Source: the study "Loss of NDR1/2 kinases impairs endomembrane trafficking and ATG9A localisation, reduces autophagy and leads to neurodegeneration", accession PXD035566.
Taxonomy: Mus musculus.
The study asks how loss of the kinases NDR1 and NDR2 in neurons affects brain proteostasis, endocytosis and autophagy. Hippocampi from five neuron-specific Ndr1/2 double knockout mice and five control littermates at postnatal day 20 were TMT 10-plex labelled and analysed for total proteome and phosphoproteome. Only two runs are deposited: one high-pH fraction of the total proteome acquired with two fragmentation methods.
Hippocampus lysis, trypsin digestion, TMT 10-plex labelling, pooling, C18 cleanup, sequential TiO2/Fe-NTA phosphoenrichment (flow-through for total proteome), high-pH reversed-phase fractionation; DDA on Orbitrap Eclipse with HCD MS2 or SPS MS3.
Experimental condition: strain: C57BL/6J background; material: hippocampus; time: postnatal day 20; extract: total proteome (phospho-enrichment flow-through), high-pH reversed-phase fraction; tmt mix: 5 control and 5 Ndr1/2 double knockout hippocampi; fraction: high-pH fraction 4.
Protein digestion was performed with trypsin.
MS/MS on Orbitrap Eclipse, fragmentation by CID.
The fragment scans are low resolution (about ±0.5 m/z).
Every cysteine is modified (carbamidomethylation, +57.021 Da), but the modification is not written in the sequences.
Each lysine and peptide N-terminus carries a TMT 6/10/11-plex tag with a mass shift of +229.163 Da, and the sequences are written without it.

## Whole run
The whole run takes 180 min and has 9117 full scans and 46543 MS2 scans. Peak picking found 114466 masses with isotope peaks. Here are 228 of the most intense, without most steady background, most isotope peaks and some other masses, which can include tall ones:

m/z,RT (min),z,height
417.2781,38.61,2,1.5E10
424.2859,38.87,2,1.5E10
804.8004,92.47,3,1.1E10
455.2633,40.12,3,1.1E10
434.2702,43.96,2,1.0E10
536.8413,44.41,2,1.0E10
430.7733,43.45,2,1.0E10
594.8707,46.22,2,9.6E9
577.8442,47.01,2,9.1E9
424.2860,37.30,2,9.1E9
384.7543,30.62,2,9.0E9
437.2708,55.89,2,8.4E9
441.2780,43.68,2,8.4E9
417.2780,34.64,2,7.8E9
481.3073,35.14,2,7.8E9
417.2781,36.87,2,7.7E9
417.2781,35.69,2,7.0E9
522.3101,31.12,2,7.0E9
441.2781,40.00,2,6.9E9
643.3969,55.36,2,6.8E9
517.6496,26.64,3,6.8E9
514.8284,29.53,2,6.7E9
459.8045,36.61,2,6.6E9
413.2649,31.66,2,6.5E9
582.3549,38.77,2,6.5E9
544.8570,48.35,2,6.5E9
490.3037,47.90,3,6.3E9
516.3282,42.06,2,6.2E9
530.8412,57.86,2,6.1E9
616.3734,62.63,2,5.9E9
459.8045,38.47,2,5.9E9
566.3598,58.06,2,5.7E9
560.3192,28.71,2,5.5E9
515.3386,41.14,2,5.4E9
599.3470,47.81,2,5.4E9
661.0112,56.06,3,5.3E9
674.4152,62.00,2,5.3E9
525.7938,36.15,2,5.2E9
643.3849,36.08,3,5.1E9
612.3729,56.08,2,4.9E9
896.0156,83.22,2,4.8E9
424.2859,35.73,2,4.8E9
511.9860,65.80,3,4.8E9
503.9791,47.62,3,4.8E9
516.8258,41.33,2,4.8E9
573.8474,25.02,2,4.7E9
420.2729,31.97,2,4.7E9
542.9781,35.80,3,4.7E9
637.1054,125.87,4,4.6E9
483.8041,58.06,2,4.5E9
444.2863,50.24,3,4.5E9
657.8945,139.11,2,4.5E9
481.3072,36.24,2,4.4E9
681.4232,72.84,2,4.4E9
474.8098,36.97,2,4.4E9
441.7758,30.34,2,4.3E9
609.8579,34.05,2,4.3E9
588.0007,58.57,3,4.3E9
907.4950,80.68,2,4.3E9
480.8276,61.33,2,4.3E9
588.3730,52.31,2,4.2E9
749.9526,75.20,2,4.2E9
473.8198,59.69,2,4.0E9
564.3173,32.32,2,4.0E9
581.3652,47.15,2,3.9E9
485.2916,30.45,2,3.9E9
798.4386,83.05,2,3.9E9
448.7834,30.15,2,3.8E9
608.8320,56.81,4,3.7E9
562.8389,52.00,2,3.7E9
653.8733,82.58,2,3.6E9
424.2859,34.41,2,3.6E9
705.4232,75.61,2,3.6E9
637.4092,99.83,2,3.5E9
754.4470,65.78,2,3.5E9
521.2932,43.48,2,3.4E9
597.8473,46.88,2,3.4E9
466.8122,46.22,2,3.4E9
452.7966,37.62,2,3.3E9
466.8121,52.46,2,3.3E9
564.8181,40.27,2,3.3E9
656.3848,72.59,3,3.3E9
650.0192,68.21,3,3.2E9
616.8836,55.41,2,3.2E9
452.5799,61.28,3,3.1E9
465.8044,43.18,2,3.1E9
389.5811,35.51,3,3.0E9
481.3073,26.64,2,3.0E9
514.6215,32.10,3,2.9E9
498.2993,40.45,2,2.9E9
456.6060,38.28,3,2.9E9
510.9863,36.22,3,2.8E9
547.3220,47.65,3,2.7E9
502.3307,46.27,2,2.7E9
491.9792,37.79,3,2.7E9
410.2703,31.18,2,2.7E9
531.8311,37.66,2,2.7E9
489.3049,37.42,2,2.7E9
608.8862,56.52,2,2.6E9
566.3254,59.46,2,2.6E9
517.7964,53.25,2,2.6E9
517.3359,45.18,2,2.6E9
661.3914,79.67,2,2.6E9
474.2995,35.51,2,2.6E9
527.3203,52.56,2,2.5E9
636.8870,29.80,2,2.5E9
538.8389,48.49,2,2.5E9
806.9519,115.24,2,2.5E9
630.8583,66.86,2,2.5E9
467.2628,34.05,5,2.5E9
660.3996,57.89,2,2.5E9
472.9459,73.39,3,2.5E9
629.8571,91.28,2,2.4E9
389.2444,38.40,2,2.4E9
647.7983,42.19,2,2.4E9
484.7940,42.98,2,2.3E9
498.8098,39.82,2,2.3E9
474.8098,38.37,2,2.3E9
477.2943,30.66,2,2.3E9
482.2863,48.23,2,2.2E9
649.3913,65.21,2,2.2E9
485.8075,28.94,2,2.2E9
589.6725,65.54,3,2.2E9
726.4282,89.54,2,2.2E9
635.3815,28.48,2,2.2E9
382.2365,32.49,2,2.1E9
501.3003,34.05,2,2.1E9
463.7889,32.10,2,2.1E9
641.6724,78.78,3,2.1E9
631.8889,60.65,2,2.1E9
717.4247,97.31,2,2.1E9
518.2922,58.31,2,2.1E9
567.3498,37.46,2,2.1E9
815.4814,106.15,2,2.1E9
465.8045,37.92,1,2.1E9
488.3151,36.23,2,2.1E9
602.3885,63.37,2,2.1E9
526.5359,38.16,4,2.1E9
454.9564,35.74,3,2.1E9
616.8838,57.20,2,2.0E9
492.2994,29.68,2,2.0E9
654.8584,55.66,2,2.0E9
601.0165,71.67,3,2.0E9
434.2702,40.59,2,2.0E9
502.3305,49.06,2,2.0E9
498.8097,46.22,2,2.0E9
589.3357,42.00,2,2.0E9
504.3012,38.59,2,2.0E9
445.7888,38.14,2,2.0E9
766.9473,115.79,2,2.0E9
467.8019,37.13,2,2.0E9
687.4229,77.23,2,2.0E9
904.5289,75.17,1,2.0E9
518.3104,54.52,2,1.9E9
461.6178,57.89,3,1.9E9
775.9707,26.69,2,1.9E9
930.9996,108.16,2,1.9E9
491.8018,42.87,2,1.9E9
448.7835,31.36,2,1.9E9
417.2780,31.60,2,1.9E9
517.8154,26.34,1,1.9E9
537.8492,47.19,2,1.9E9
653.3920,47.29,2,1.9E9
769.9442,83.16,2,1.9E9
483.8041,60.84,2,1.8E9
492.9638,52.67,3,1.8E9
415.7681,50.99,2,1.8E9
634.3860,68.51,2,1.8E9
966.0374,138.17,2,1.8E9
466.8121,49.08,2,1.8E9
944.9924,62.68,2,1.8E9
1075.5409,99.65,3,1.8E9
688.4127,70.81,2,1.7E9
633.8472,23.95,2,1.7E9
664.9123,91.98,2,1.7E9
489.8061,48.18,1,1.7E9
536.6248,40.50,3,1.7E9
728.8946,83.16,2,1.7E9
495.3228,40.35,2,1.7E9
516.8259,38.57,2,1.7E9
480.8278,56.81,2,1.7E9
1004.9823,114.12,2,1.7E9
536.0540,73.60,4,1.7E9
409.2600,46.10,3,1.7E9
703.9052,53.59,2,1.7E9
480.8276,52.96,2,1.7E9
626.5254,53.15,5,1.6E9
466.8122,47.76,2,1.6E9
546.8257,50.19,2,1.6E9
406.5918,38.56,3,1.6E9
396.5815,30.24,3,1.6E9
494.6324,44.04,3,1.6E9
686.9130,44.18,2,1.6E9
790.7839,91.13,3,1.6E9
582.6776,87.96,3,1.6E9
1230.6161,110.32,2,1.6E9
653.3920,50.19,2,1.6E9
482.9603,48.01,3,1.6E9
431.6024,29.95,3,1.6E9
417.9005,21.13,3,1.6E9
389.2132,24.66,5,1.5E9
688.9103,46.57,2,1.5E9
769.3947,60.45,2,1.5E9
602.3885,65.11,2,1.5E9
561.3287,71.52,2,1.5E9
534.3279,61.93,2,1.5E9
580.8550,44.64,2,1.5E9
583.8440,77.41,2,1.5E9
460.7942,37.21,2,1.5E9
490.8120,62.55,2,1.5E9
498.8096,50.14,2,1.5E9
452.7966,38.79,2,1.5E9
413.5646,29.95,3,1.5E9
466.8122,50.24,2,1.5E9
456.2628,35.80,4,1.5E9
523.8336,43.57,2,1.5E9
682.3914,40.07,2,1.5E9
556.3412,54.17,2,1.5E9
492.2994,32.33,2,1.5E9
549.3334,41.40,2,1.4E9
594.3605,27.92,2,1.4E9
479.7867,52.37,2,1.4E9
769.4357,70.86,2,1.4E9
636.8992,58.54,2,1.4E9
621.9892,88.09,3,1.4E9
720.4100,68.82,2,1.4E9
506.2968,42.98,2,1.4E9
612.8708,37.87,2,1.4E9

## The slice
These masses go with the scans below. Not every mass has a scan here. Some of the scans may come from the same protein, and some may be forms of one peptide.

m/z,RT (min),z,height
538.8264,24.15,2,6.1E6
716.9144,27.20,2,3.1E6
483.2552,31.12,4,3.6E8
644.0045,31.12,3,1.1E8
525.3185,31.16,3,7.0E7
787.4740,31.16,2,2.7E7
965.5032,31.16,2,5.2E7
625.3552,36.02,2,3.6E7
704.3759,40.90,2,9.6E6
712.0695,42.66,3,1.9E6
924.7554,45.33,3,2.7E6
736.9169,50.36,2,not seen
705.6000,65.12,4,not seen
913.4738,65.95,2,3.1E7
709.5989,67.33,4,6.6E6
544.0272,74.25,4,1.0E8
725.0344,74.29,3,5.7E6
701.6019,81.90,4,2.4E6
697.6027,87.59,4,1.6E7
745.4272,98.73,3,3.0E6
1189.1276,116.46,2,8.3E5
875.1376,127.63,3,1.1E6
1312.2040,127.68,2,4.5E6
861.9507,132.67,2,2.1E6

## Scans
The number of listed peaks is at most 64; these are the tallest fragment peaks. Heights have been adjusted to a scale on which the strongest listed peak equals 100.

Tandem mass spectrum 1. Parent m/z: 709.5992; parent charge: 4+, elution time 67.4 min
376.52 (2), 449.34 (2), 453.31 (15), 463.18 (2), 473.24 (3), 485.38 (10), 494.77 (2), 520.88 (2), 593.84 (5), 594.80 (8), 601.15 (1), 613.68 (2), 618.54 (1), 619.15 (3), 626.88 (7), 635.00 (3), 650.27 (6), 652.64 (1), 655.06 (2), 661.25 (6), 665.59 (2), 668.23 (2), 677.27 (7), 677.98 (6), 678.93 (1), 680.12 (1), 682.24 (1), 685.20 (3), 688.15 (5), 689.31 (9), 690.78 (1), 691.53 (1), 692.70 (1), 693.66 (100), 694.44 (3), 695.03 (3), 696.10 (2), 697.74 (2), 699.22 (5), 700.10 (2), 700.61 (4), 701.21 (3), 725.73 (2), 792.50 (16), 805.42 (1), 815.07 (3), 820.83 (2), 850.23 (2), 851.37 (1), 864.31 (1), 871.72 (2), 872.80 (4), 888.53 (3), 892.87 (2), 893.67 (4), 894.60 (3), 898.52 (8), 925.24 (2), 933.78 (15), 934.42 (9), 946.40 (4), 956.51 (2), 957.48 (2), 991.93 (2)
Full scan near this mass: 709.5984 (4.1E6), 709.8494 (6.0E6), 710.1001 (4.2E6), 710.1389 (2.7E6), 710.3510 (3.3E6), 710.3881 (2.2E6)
Matches:
* RYTM(+15.99)GDAPDFDRSQW(+31.99)LNEK (favoured, 80%)
Labelled peaks: y_10^2 792.50; y_13^2 933.78; b_6^2 485.38; y_12^2 898.52; b_9^2 626.88; b_3 650.27

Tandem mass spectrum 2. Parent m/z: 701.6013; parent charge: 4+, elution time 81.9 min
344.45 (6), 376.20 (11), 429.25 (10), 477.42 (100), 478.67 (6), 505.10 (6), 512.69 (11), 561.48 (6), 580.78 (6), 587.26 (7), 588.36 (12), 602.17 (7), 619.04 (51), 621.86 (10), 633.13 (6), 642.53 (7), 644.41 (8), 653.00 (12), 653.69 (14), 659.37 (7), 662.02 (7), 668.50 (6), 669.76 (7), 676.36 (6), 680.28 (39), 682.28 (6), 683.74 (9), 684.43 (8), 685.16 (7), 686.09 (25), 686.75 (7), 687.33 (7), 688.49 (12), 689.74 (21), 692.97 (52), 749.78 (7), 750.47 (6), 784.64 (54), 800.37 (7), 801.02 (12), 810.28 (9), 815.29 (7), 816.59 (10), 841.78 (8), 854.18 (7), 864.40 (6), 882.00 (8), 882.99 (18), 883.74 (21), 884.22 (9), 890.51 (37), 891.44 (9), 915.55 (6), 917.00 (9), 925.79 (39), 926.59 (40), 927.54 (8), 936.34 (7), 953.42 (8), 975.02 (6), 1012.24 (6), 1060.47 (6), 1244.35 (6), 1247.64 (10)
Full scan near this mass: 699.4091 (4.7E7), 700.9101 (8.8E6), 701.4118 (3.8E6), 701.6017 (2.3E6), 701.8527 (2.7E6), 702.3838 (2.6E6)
Matches:
* RYTMGDAPDFDRSQW(+15.99)LNEK (favoured, 70%)
Labelled peaks: b_6^2 477.42; y_10^2 784.64; b_9^2 619.04; y_13^2 925.79; y_12^2 890.51; y_8^2 653.69; b_7^2 512.69; y_1 376.20; b_18^3 810.28; b_10-H2O^2 or b_10-NH3^2 683.74; y_13-H2O^2 917.00; b_6 953.42; b_11^2 749.78; y_15^2 1012.24

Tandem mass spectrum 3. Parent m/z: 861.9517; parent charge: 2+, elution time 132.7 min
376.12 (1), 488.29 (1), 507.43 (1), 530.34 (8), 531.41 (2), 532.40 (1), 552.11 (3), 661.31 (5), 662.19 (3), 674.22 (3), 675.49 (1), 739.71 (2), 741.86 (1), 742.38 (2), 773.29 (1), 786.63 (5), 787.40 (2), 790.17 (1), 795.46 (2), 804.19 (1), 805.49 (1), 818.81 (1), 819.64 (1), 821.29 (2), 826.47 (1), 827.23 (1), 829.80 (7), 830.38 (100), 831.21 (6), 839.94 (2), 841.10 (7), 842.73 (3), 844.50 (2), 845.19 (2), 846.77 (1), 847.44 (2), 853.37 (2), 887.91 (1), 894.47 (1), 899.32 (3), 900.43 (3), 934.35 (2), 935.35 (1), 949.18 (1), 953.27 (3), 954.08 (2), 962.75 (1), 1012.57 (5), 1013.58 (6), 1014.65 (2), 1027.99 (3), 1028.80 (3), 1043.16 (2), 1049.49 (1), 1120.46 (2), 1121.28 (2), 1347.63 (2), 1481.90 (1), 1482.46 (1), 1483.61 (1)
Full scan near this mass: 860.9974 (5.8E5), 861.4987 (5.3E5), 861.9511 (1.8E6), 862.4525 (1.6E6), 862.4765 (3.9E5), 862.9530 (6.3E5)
Matches:
* M(+15.99)LLSVMEGELEAR (probable, 90%)
Labelled peaks: none

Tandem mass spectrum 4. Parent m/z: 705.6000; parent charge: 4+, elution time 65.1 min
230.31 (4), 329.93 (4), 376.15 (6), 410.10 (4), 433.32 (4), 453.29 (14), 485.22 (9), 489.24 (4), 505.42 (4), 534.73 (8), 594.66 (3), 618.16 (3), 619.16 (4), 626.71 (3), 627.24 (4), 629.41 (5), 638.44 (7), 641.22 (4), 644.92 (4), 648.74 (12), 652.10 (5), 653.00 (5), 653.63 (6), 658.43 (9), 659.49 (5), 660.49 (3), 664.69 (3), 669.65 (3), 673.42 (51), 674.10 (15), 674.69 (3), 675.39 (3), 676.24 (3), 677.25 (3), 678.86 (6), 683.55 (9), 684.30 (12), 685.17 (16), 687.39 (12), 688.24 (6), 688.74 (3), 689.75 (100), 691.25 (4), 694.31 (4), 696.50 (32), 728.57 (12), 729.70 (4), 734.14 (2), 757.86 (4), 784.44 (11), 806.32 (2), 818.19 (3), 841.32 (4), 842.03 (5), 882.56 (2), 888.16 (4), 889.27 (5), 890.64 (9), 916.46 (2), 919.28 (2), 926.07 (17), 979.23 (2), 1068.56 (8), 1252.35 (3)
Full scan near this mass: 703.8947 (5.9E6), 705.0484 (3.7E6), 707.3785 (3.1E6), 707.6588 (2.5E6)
Matches:
* RYTM(+15.99)GDAPDFDRSQW(+15.99)LNEK (probable, 85%)
Labelled peaks: b_15^3 696.50; y_13^2 926.07; b_16-H2O^3 728.57; y_10^2 784.44; y_12^2 890.64; b_6^2 485.22; y_1 376.15; y_11^2 842.03; y_2 505.42

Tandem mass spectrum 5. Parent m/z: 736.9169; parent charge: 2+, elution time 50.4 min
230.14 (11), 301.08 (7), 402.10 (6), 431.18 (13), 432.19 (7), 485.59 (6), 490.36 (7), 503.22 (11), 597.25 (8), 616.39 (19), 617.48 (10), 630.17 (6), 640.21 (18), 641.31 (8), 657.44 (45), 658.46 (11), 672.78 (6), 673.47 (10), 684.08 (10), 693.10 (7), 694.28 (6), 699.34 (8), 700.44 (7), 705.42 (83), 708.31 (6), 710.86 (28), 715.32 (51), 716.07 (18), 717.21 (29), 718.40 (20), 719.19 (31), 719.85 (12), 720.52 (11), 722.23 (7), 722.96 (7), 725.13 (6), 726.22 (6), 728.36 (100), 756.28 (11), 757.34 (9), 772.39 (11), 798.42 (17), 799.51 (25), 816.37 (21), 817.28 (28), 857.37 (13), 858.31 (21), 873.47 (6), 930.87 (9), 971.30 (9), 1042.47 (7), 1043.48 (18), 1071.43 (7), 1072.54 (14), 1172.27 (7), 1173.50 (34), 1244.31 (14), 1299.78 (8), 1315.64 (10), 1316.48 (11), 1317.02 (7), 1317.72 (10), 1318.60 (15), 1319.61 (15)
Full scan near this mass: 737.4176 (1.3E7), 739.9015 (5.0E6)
Matches:
* ATTLTVPEQQR (secure, 99%)
Labelled peaks: y_5 657.44; b_5 717.21; b_6 816.37; b_4 616.39; y_5-NH3 640.21; b_6-H2O 798.42; y_3 431.18; y_7 857.37; y_5 M+1 658.46; y_6 756.28; b_3 503.22; b_5-H2O 699.34; y_5-NH3 M+1 641.31; b_8 1042.47; b_1 301.08; y_9 1071.43; b_2 402.10

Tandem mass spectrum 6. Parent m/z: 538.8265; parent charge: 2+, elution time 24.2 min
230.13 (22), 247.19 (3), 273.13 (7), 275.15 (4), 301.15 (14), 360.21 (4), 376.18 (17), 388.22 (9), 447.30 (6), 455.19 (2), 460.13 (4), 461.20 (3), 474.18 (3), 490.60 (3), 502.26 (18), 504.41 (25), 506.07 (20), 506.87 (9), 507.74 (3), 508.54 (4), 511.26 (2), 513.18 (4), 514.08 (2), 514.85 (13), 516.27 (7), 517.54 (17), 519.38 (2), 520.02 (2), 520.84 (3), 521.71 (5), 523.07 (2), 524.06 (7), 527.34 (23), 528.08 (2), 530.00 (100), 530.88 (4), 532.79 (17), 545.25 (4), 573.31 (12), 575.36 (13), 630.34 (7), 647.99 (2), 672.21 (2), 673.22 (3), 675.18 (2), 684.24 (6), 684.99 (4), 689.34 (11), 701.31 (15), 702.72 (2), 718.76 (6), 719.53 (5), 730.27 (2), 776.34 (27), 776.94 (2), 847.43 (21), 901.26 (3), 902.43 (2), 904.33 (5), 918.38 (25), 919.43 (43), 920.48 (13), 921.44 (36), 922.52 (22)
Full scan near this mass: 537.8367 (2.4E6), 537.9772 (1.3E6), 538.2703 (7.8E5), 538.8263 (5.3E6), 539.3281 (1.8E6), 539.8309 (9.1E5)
Matches:
* ASNAGAK (secure, 99%)
Labelled peaks: prec-H2O^2 530.00; y_6 776.34; y_3 504.41; b_3 502.26; y_1 376.18; b_6 701.31; b_1 301.15; y_4 575.36; b_4 573.31; y_5 689.34; b_2 388.22; b_5 630.34; a_1 273.13; b_6-NH3 684.24; y_2 447.30; a_2 360.21; a_3 474.18

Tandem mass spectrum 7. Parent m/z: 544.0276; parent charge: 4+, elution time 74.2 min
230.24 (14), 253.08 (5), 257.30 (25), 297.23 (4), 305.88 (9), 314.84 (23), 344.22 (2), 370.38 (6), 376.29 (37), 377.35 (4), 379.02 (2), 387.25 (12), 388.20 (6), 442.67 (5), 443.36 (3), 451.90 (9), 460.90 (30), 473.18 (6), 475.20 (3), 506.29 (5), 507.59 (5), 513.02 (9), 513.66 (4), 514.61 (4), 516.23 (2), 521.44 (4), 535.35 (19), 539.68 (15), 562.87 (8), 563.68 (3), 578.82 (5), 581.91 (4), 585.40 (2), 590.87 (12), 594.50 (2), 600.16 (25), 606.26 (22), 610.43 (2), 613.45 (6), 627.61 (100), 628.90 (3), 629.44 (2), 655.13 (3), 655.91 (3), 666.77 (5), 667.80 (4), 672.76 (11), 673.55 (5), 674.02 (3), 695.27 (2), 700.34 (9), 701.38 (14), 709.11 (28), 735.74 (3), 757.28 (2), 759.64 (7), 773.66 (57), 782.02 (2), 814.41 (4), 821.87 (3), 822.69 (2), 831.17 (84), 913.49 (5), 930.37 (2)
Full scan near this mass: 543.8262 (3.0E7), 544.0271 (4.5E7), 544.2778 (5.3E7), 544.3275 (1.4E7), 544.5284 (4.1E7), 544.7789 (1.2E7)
Matches:
* NRGFCFLEYEDHK (secure, 99%)
Labelled peaks: b_8^2 627.61; b_11^2 831.17; b_10^2 773.66; y_1 376.29; y_5^2 460.90; b_9^2 709.11; y_2^2 257.30; b_12^3 600.16; y_3^2 314.84; b_9-NH3^2 or b_9-H2O^2 700.34; b_7^2 562.87; b_6^2 506.29; y_1 M+1 377.35; y_7^2 581.91; b_1 344.22; y_4 757.28

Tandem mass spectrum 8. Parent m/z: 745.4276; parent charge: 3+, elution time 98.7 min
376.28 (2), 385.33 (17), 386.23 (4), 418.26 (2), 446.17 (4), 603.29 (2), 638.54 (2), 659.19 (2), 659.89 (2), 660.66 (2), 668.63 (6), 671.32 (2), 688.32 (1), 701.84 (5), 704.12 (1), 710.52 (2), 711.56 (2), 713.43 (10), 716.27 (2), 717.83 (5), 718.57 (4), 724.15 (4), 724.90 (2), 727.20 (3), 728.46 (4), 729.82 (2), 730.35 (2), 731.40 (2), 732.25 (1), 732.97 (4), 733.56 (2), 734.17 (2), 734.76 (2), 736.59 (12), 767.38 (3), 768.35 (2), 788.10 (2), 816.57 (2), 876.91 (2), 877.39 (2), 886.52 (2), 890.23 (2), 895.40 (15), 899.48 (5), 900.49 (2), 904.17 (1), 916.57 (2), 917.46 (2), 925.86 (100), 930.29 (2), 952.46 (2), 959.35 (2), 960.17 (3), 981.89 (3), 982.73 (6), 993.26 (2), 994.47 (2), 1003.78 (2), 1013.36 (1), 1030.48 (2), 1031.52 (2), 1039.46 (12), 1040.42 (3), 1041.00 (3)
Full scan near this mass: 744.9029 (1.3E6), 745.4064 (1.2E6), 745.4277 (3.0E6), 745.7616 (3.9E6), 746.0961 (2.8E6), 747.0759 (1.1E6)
Matches:
* SEPQVEIIVSRPIGDIPR (secure, 99%)
Labelled peaks: b_15^2 925.86; y_3 385.33; y_16^2 895.40; y_12^2 668.63; b_6 899.48; y_3 M+1 386.23; y_13^2 732.97; y_7 767.38; b_4 671.32; y_7 M+1 768.35; b_6 M+1 900.49

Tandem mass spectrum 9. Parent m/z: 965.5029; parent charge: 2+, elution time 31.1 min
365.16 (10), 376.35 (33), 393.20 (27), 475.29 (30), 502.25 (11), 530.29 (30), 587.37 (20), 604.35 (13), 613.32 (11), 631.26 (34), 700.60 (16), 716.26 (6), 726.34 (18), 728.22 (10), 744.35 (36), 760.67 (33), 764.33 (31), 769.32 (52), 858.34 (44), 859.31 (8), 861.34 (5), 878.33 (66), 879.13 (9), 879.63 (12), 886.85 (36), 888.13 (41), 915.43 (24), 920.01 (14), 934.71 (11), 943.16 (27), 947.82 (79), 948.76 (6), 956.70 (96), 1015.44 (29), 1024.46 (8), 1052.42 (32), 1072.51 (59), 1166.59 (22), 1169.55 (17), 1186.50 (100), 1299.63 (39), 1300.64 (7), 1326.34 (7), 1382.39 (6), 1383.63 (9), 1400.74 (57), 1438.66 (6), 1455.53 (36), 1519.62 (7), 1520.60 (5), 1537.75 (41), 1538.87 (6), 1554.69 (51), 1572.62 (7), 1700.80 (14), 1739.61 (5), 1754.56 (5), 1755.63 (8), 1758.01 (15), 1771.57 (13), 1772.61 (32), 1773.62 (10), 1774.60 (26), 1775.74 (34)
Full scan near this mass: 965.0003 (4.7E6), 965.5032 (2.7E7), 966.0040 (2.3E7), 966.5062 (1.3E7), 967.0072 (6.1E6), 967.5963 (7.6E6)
Matches:
* YHTINGHNCEVK (secure, 99%)
Labelled peaks: y_8 1186.50; prec-H2O^2 956.70; y_5 878.33; y_7 1072.51; y_10 1400.74; y_11^2 769.32; b_11 1554.69; b_5 858.34; y_11 1537.75; y_9 1299.63; b_4 744.35; b_10 1455.53; b_3 631.26; y_1 376.35; b_7 1052.42; y_4 764.33; b_2 530.29; y_2 475.29; y_6 1015.44; b_1 393.20; b_6 915.43; b_8 1166.59; y_3-NH3 587.37; b_4-H2O 726.34; y_8-NH3 1169.55; y_3 604.35; b_3-H2O 613.32; a_2 502.25; a_1 365.16; b_10^2 728.22; y_10-NH3 1383.63; b_5 M+1 859.31; a_7 1024.46; y_11-H2O 1519.62; y_9 M+1 1300.64; b_10-NH3 1438.66; y_11 M+1 1538.87; a_4 716.26; y_5-NH3 861.34

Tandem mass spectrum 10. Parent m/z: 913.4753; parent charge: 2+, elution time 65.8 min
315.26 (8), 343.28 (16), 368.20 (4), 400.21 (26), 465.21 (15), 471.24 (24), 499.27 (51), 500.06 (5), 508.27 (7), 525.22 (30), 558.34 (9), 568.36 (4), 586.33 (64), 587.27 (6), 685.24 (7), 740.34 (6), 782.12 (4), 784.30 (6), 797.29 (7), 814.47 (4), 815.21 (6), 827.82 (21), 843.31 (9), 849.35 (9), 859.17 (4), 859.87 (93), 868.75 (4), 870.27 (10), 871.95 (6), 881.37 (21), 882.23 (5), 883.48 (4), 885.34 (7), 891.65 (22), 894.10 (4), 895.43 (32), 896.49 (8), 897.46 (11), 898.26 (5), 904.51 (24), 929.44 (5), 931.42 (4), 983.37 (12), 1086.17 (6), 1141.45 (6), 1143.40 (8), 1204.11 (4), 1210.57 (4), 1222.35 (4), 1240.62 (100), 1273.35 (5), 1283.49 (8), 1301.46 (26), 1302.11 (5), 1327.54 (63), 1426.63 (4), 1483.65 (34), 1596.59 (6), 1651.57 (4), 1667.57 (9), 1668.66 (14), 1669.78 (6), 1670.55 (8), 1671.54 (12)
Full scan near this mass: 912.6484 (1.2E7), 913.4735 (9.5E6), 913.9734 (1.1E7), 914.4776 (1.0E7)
Matches:
* LGVSPGGDAGTCPPVGR (secure, 99%)
Labelled peaks: y_13 1240.62; b_4 586.33; y_14 1327.54; b_3 499.27; y_16 1483.65; y_5 525.22; b_2 400.21; b_12 1301.46; prec-H2O^2 904.51; a_3 471.24; b_1 343.28; b_9 983.37; y_9-NH3 897.46; y_8 843.31; a_4 558.34; b_12-H2O 1283.49; a_1 315.26; y_12 1143.40; y_6 685.24; y_5-NH3 508.27; b_7 797.29; b_4 M+1 587.27; b_6 740.34; b_11 1141.45; y_9-NH3 M+1 898.26; y_15 1426.63; b_4-H2O 568.36

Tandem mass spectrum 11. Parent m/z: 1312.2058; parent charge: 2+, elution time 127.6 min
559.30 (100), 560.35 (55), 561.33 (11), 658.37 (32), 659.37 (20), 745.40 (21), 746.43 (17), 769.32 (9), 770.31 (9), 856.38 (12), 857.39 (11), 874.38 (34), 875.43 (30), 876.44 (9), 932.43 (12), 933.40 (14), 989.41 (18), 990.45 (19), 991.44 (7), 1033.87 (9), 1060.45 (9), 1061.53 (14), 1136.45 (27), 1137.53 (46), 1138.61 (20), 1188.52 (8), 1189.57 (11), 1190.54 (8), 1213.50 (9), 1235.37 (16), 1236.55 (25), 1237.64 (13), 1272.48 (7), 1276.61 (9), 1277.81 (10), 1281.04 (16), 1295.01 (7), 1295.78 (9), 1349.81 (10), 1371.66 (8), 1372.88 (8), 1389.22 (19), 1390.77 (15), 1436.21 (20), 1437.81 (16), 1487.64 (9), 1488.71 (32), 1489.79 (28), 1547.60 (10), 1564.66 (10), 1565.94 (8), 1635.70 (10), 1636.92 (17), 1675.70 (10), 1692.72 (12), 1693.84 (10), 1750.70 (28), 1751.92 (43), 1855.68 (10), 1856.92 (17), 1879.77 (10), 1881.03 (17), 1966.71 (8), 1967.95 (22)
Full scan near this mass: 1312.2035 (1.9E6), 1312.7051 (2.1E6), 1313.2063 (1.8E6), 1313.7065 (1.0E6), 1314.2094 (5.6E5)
Matches:
* TLDPLYQQSLVFDESPQGK (secure, 99%)
Labelled peaks: b_3 559.30; y_6 874.38; y_4 658.37; y_8 1136.45; y_15 1967.95; y_5 745.40; y_7 989.41; y_9 1235.37; y_6-H2O 856.38; b_6 932.43; b_7 1060.45; b_11 1487.64; b_5 769.32; b_8 1188.52; b_10-NH3 1371.66

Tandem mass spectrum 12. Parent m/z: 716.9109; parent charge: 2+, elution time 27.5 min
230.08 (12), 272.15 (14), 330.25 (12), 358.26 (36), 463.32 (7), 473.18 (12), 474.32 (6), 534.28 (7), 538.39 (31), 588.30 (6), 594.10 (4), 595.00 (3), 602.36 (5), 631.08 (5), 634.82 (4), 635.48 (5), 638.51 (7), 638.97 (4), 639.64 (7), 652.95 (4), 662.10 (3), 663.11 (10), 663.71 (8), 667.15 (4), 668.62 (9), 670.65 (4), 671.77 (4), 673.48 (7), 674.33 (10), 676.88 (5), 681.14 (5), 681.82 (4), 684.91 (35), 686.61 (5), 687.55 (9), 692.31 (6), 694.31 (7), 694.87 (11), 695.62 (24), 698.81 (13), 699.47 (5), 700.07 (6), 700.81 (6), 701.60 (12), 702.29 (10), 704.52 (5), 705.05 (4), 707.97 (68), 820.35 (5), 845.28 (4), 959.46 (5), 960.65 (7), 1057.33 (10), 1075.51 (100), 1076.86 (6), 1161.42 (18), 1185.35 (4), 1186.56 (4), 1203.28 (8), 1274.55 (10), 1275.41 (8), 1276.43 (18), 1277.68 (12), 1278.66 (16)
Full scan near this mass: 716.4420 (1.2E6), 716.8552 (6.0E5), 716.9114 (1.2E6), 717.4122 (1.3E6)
Matches:
* QPGTGQTASK (secure, 99%)
Labelled peaks: y_9 1075.51; prec-H2O^2 707.97; b_1 358.26; y_9^2 538.39; a_1 330.25; b_9 1057.33; y_2 463.32; y_3 534.28; y_6 820.35; y_4 635.48

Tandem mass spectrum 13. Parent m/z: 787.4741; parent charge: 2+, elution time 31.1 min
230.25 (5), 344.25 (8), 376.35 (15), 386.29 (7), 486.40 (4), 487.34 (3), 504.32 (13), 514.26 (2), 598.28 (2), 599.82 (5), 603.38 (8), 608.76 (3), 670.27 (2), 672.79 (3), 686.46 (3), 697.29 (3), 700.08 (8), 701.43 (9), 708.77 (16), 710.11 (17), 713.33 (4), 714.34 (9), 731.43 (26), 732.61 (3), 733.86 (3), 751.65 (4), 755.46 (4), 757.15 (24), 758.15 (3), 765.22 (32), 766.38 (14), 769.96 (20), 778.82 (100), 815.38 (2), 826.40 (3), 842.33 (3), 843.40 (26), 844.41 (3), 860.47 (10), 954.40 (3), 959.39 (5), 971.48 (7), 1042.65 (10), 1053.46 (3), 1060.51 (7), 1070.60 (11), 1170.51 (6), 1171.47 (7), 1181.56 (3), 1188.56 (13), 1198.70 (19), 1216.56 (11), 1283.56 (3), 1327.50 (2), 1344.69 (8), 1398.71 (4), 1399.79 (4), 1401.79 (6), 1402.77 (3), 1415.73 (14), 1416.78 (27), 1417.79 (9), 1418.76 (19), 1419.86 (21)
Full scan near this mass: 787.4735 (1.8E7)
Matches:
* RQTVEQVQK (secure, 99%)
Labelled peaks: prec-H2O^2 778.82; y_4 731.43; b_5 843.40; b_8 1198.70; y_1 376.35; y_8 1188.56; y_2 504.32; b_7 1070.60; y_7-H2O or a_7 1042.65; y_5 860.47; b_4 714.34; y_3 603.38; b_6 971.48; b_1 386.29; y_7 1060.51; b_5-NH3 826.40; b_5 M+1 844.41; a_4 686.46; b_7-NH3 1053.46; b_8-NH3 1181.56; y_5-H2O 842.33; b_4-NH3 697.29; b_6-NH3 954.40; y_4 M+1 732.61; b_2 514.26; a_5 815.38; b_3-NH3 598.28

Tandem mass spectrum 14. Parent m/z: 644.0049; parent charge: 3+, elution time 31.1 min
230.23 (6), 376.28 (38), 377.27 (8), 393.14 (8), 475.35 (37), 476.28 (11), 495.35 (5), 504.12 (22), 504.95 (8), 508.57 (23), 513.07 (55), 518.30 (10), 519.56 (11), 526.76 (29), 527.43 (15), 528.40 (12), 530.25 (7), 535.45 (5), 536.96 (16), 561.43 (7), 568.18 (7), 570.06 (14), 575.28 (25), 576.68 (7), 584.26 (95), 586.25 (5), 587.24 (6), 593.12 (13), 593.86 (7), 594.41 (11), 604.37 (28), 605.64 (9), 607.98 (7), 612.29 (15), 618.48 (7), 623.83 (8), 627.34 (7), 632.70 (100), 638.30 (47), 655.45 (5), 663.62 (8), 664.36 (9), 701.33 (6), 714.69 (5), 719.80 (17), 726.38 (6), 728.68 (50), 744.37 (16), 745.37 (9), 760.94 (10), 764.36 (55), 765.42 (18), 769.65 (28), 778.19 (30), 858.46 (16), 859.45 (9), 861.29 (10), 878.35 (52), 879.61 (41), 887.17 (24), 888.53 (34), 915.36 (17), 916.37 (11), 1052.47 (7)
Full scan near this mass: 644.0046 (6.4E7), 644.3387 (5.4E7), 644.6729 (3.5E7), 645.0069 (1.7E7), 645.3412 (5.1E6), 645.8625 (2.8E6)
Same neutral mass as scan 9, in a different charge state and at about the same time. Shared peaks include that scan's b_7, b_10^2, y_1, y_2, y_3, y_4, y_5 and y_11^2.
Matches:
* YHTINGHNCEVK (secure, 99%)
Labelled peaks: b_8^2 584.26; y_4 764.36; y_5 878.35; b_10^2 728.68; prec-H2O^3 638.30; y_1 376.28; y_2 475.35; b_11^2 778.19; b_7^2 526.76; y_11^2 769.65; y_3 604.37; b_8-NH3^2 or b_8-H2O^2 575.28; y_6^2 508.57; y_4 M+1 765.42; b_10-NH3^2 or b_10-H2O^2 719.80; b_6 915.36; b_4 744.37; b_5 858.46; y_7^2 536.96; y_2 M+1 476.28; b_6 M+1 916.37; b_4 M+1 745.37; b_5 M+1 859.45; y_1 M+1 377.27; b_1 393.14; y_8^2 593.86; b_2 530.25; b_7 1052.47; y_10^2 701.33; b_4-H2O 726.38; y_3-NH3 587.24; y_3-H2O 586.25

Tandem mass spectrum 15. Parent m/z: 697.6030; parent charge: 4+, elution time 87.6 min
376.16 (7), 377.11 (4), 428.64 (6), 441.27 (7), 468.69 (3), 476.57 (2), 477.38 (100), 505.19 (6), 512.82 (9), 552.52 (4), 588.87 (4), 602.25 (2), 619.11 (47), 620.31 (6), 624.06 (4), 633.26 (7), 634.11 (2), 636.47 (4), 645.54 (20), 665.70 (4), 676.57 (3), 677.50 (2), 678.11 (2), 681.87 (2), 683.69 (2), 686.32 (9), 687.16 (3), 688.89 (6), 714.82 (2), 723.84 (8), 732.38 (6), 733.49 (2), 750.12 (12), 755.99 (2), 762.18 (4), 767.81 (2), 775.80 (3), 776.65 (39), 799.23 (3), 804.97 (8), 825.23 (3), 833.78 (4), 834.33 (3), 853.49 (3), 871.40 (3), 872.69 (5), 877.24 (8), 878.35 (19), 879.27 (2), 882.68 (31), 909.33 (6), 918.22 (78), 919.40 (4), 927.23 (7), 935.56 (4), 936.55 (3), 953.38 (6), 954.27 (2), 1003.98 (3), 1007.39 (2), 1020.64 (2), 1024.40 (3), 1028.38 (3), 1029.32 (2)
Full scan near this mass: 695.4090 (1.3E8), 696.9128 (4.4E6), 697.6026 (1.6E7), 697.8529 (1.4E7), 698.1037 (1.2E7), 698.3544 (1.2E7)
Against scan 4, this peptide measures about 31.99 Da lighter. Recurring here: that scan's y_1 and y_2. Shifted by that mass, divided by the ion's charge: that scan's b_15^3 to 686.32.
Matches:
* RYTMGDAPDFDRSQWLNEK (secure, 99%)
Labelled peaks: b_6^2 477.38; y_13^2 918.22; y_3 or b_9^2 619.11; y_10^2 776.65; y_12^2 882.68; y_8^2 645.54; b_11^2 750.12; b_15^3 686.32; b_7^2 512.82; y_1 376.16; b_3-NH3 633.26; y_4 732.38; b_6 953.38; y_2 505.19; y_11^2 833.78; b_13^2 871.40; b_7 1024.40; y_15^2 1003.98; b_6 M+1 954.27; y_3-NH3 602.25; b_7-NH3 1007.39; y_4 M+1 733.49; b_3-NH3 M+1 634.11

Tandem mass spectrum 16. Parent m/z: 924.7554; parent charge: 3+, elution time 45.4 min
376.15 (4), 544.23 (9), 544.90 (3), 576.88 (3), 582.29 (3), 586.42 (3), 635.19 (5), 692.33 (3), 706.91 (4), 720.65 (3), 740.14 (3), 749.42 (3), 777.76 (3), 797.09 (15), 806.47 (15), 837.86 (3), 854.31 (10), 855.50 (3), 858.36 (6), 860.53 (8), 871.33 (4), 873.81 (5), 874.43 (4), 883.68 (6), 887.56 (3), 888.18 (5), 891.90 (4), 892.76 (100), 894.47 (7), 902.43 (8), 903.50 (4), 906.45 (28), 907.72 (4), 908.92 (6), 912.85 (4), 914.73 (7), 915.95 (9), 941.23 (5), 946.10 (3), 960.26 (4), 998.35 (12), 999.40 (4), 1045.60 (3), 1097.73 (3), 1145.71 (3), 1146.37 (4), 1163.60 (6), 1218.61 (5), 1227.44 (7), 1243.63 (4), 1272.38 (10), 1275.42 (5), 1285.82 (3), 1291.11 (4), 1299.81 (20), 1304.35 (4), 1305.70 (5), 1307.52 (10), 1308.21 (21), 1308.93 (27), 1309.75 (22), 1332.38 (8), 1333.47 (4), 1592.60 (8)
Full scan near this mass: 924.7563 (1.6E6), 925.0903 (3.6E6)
Matches:
* GGSFGGR(+14.02)SSGSPYGGGYGSGGGSGGYGSR (favoured, 80%)
Labelled peaks: b_28^2 1299.81; y_18^2 or y_9 797.09; b_16^2 806.47; y_12 998.35; y_10 854.31; y_16 1332.38; y_18 1592.60; b_26^2 1227.44; b_5 635.19; y_11 941.23; y_15 1275.42; y_28^2 1243.63; y_12 M+1 999.40; y_16 M+1 1333.47; b_22^2 1045.60; b_14^2 749.42; b_6 692.33; y_10 M+1 855.50; b_15^2 777.76

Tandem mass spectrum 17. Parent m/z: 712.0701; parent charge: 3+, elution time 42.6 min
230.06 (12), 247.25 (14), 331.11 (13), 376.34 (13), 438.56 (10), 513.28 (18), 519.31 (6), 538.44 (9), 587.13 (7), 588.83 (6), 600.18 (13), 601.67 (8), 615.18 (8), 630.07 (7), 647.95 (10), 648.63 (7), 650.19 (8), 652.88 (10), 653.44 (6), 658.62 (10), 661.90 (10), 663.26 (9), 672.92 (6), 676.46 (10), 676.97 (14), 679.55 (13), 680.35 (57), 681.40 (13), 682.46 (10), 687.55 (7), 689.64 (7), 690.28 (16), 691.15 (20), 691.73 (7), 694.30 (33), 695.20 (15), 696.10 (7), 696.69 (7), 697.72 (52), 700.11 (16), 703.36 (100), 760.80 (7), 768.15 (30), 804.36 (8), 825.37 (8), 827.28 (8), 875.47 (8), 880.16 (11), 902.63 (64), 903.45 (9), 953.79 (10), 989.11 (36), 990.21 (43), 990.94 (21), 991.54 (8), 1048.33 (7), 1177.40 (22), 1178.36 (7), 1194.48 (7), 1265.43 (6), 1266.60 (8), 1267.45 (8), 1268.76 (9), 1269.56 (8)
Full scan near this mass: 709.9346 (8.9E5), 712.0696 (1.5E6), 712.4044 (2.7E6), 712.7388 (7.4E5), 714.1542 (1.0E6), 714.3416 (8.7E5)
Matches:
* TPGDTEGATAEAAKK (secure, 99%)
Labelled peaks: y_14^2 902.63; y_11^2 768.15; b_4 600.18; b_1 331.11; y_1 376.34; b_14^2 880.16; y_4^2 438.56; y_9^2 652.88; y_6^2 538.44; y_12^2 825.37; y_4 875.47; y_3 804.36; y_7^2 588.83

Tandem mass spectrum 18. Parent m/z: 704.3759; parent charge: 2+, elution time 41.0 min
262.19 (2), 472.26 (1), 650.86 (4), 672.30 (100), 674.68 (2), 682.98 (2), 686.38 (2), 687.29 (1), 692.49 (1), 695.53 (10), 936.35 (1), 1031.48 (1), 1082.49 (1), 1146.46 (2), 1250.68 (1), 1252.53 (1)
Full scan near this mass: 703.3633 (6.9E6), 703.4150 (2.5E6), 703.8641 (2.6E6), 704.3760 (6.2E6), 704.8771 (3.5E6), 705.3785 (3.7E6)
Matches:
* M(+15.99)SAQLVAAESR (uncertain, 60%)
Labelled peaks: prec-H2O^2 695.53; b_9 1146.46; y_2 262.19

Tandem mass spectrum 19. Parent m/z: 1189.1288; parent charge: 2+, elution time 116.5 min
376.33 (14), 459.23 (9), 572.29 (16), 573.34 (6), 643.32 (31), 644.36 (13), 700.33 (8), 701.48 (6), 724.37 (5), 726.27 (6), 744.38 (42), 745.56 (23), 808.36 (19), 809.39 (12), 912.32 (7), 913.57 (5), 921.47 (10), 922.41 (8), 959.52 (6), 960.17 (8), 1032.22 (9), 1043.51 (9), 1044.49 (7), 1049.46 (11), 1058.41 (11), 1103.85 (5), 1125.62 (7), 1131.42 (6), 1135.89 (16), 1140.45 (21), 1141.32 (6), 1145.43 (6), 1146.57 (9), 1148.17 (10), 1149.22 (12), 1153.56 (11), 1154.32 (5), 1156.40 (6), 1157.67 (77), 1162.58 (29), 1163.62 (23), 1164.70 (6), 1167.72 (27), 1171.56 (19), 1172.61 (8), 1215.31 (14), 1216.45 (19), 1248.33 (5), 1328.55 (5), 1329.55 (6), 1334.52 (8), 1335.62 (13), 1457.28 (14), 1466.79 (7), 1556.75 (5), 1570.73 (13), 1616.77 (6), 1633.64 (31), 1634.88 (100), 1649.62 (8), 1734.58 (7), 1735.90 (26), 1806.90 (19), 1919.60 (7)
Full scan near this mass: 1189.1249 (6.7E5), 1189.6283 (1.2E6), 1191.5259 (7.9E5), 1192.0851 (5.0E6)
Matches:
* QTLATPAMGDIQIGMEDK (secure, 99%)
Labelled peaks: b_5 744.38; y_13 1633.64; b_4 643.32; y_8 1162.58; b_5 M+1 745.56; y_8 M+1 1163.62; y_5 808.36; b_3 572.29; y_1 376.33; b_4 M+1 644.36; y_5 M+1 809.39; y_7 1049.46; y_6 921.47; b_2 459.23; b_8 1043.51; y_16^2 960.17; y_10 1334.52; b_8 M+1 1044.49; b_3 M+1 573.34; y_13-NH3 1616.77; b_5-H2O 726.27; b_11 1328.55; y_11-H2O^2 724.37

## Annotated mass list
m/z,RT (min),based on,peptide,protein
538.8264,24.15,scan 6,ASNAGAK,Cttnbp2
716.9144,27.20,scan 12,QPGTGQTASK,Cttnbp2
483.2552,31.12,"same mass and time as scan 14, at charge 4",YHTINGHNCEVK,Hnrnpa3
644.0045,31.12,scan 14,YHTINGHNCEVK,Hnrnpa3
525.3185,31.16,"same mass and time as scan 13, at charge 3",RQTVEQVQK,Phf24
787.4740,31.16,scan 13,RQTVEQVQK,Phf24
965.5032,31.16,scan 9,YHTINGHNCEVK,Hnrnpa3
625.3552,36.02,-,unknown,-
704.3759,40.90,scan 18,M(+15.99)SAQLVAAESR (uncertain),"Cttnbp2, if the peptide is right"
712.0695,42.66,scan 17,TPGDTEGATAEAAKK,Cttnbp2
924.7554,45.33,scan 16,GGSFGGR(+14.02)SSGSPYGGGYGSGGGSGGYGSR (uncertain),"Hnrnpa3, if the peptide is right"
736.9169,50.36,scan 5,ATTLTVPEQQR,Rims1
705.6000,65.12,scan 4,RYTM(+15.99)GDAPDFDRSQW(+15.99)LNEK,Gstm1
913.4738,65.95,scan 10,LGVSPGGDAGTCPPVGR,Cttnbp2
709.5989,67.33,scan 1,RYTM(+15.99)GDAPDFDRSQW(+31.99)LNEK (uncertain),"Gstm1, if the peptide is right"
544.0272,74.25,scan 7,NRGFCFLEYEDHK,Syncrip
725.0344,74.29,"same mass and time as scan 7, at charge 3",NRGFCFLEYEDHK,Syncrip
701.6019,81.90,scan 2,RYTMGDAPDFDRSQW(+15.99)LNEK (uncertain),"Gstm1, if the peptide is right"
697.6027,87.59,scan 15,RYTMGDAPDFDRSQWLNEK,Gstm1
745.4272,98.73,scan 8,SEPQVEIIVSRPIGDIPR,Rims1
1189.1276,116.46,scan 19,QTLATPAMGDIQIGMEDK,Rims1
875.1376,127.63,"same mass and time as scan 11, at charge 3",TLDPLYQQSLVFDESPQGK,Rims1
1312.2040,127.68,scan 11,TLDPLYQQSLVFDESPQGK,Rims1
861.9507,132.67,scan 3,M(+15.99)LLSVMEGELEAR,Cttnbp2

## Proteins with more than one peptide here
- Scans 3, 6, 10, 12 and 17: 5 peptides of Cortactin-binding protein 2 (Cttnbp2, B9EJA2). These scans cover residues 15-29, 43-55, 507-523, 562-568 and 1368-1377 of its 1648 residues. Scan 18 may belong here too.
- Scans 5, 8, 11 and 19: 4 peptides of Regulating synaptic membrane exocytosis protein 1 (Rims1, Q99NE5). These scans cover residues 516-533, 770-780, 1303-1320 and 1370-1388 of its 1463 residues.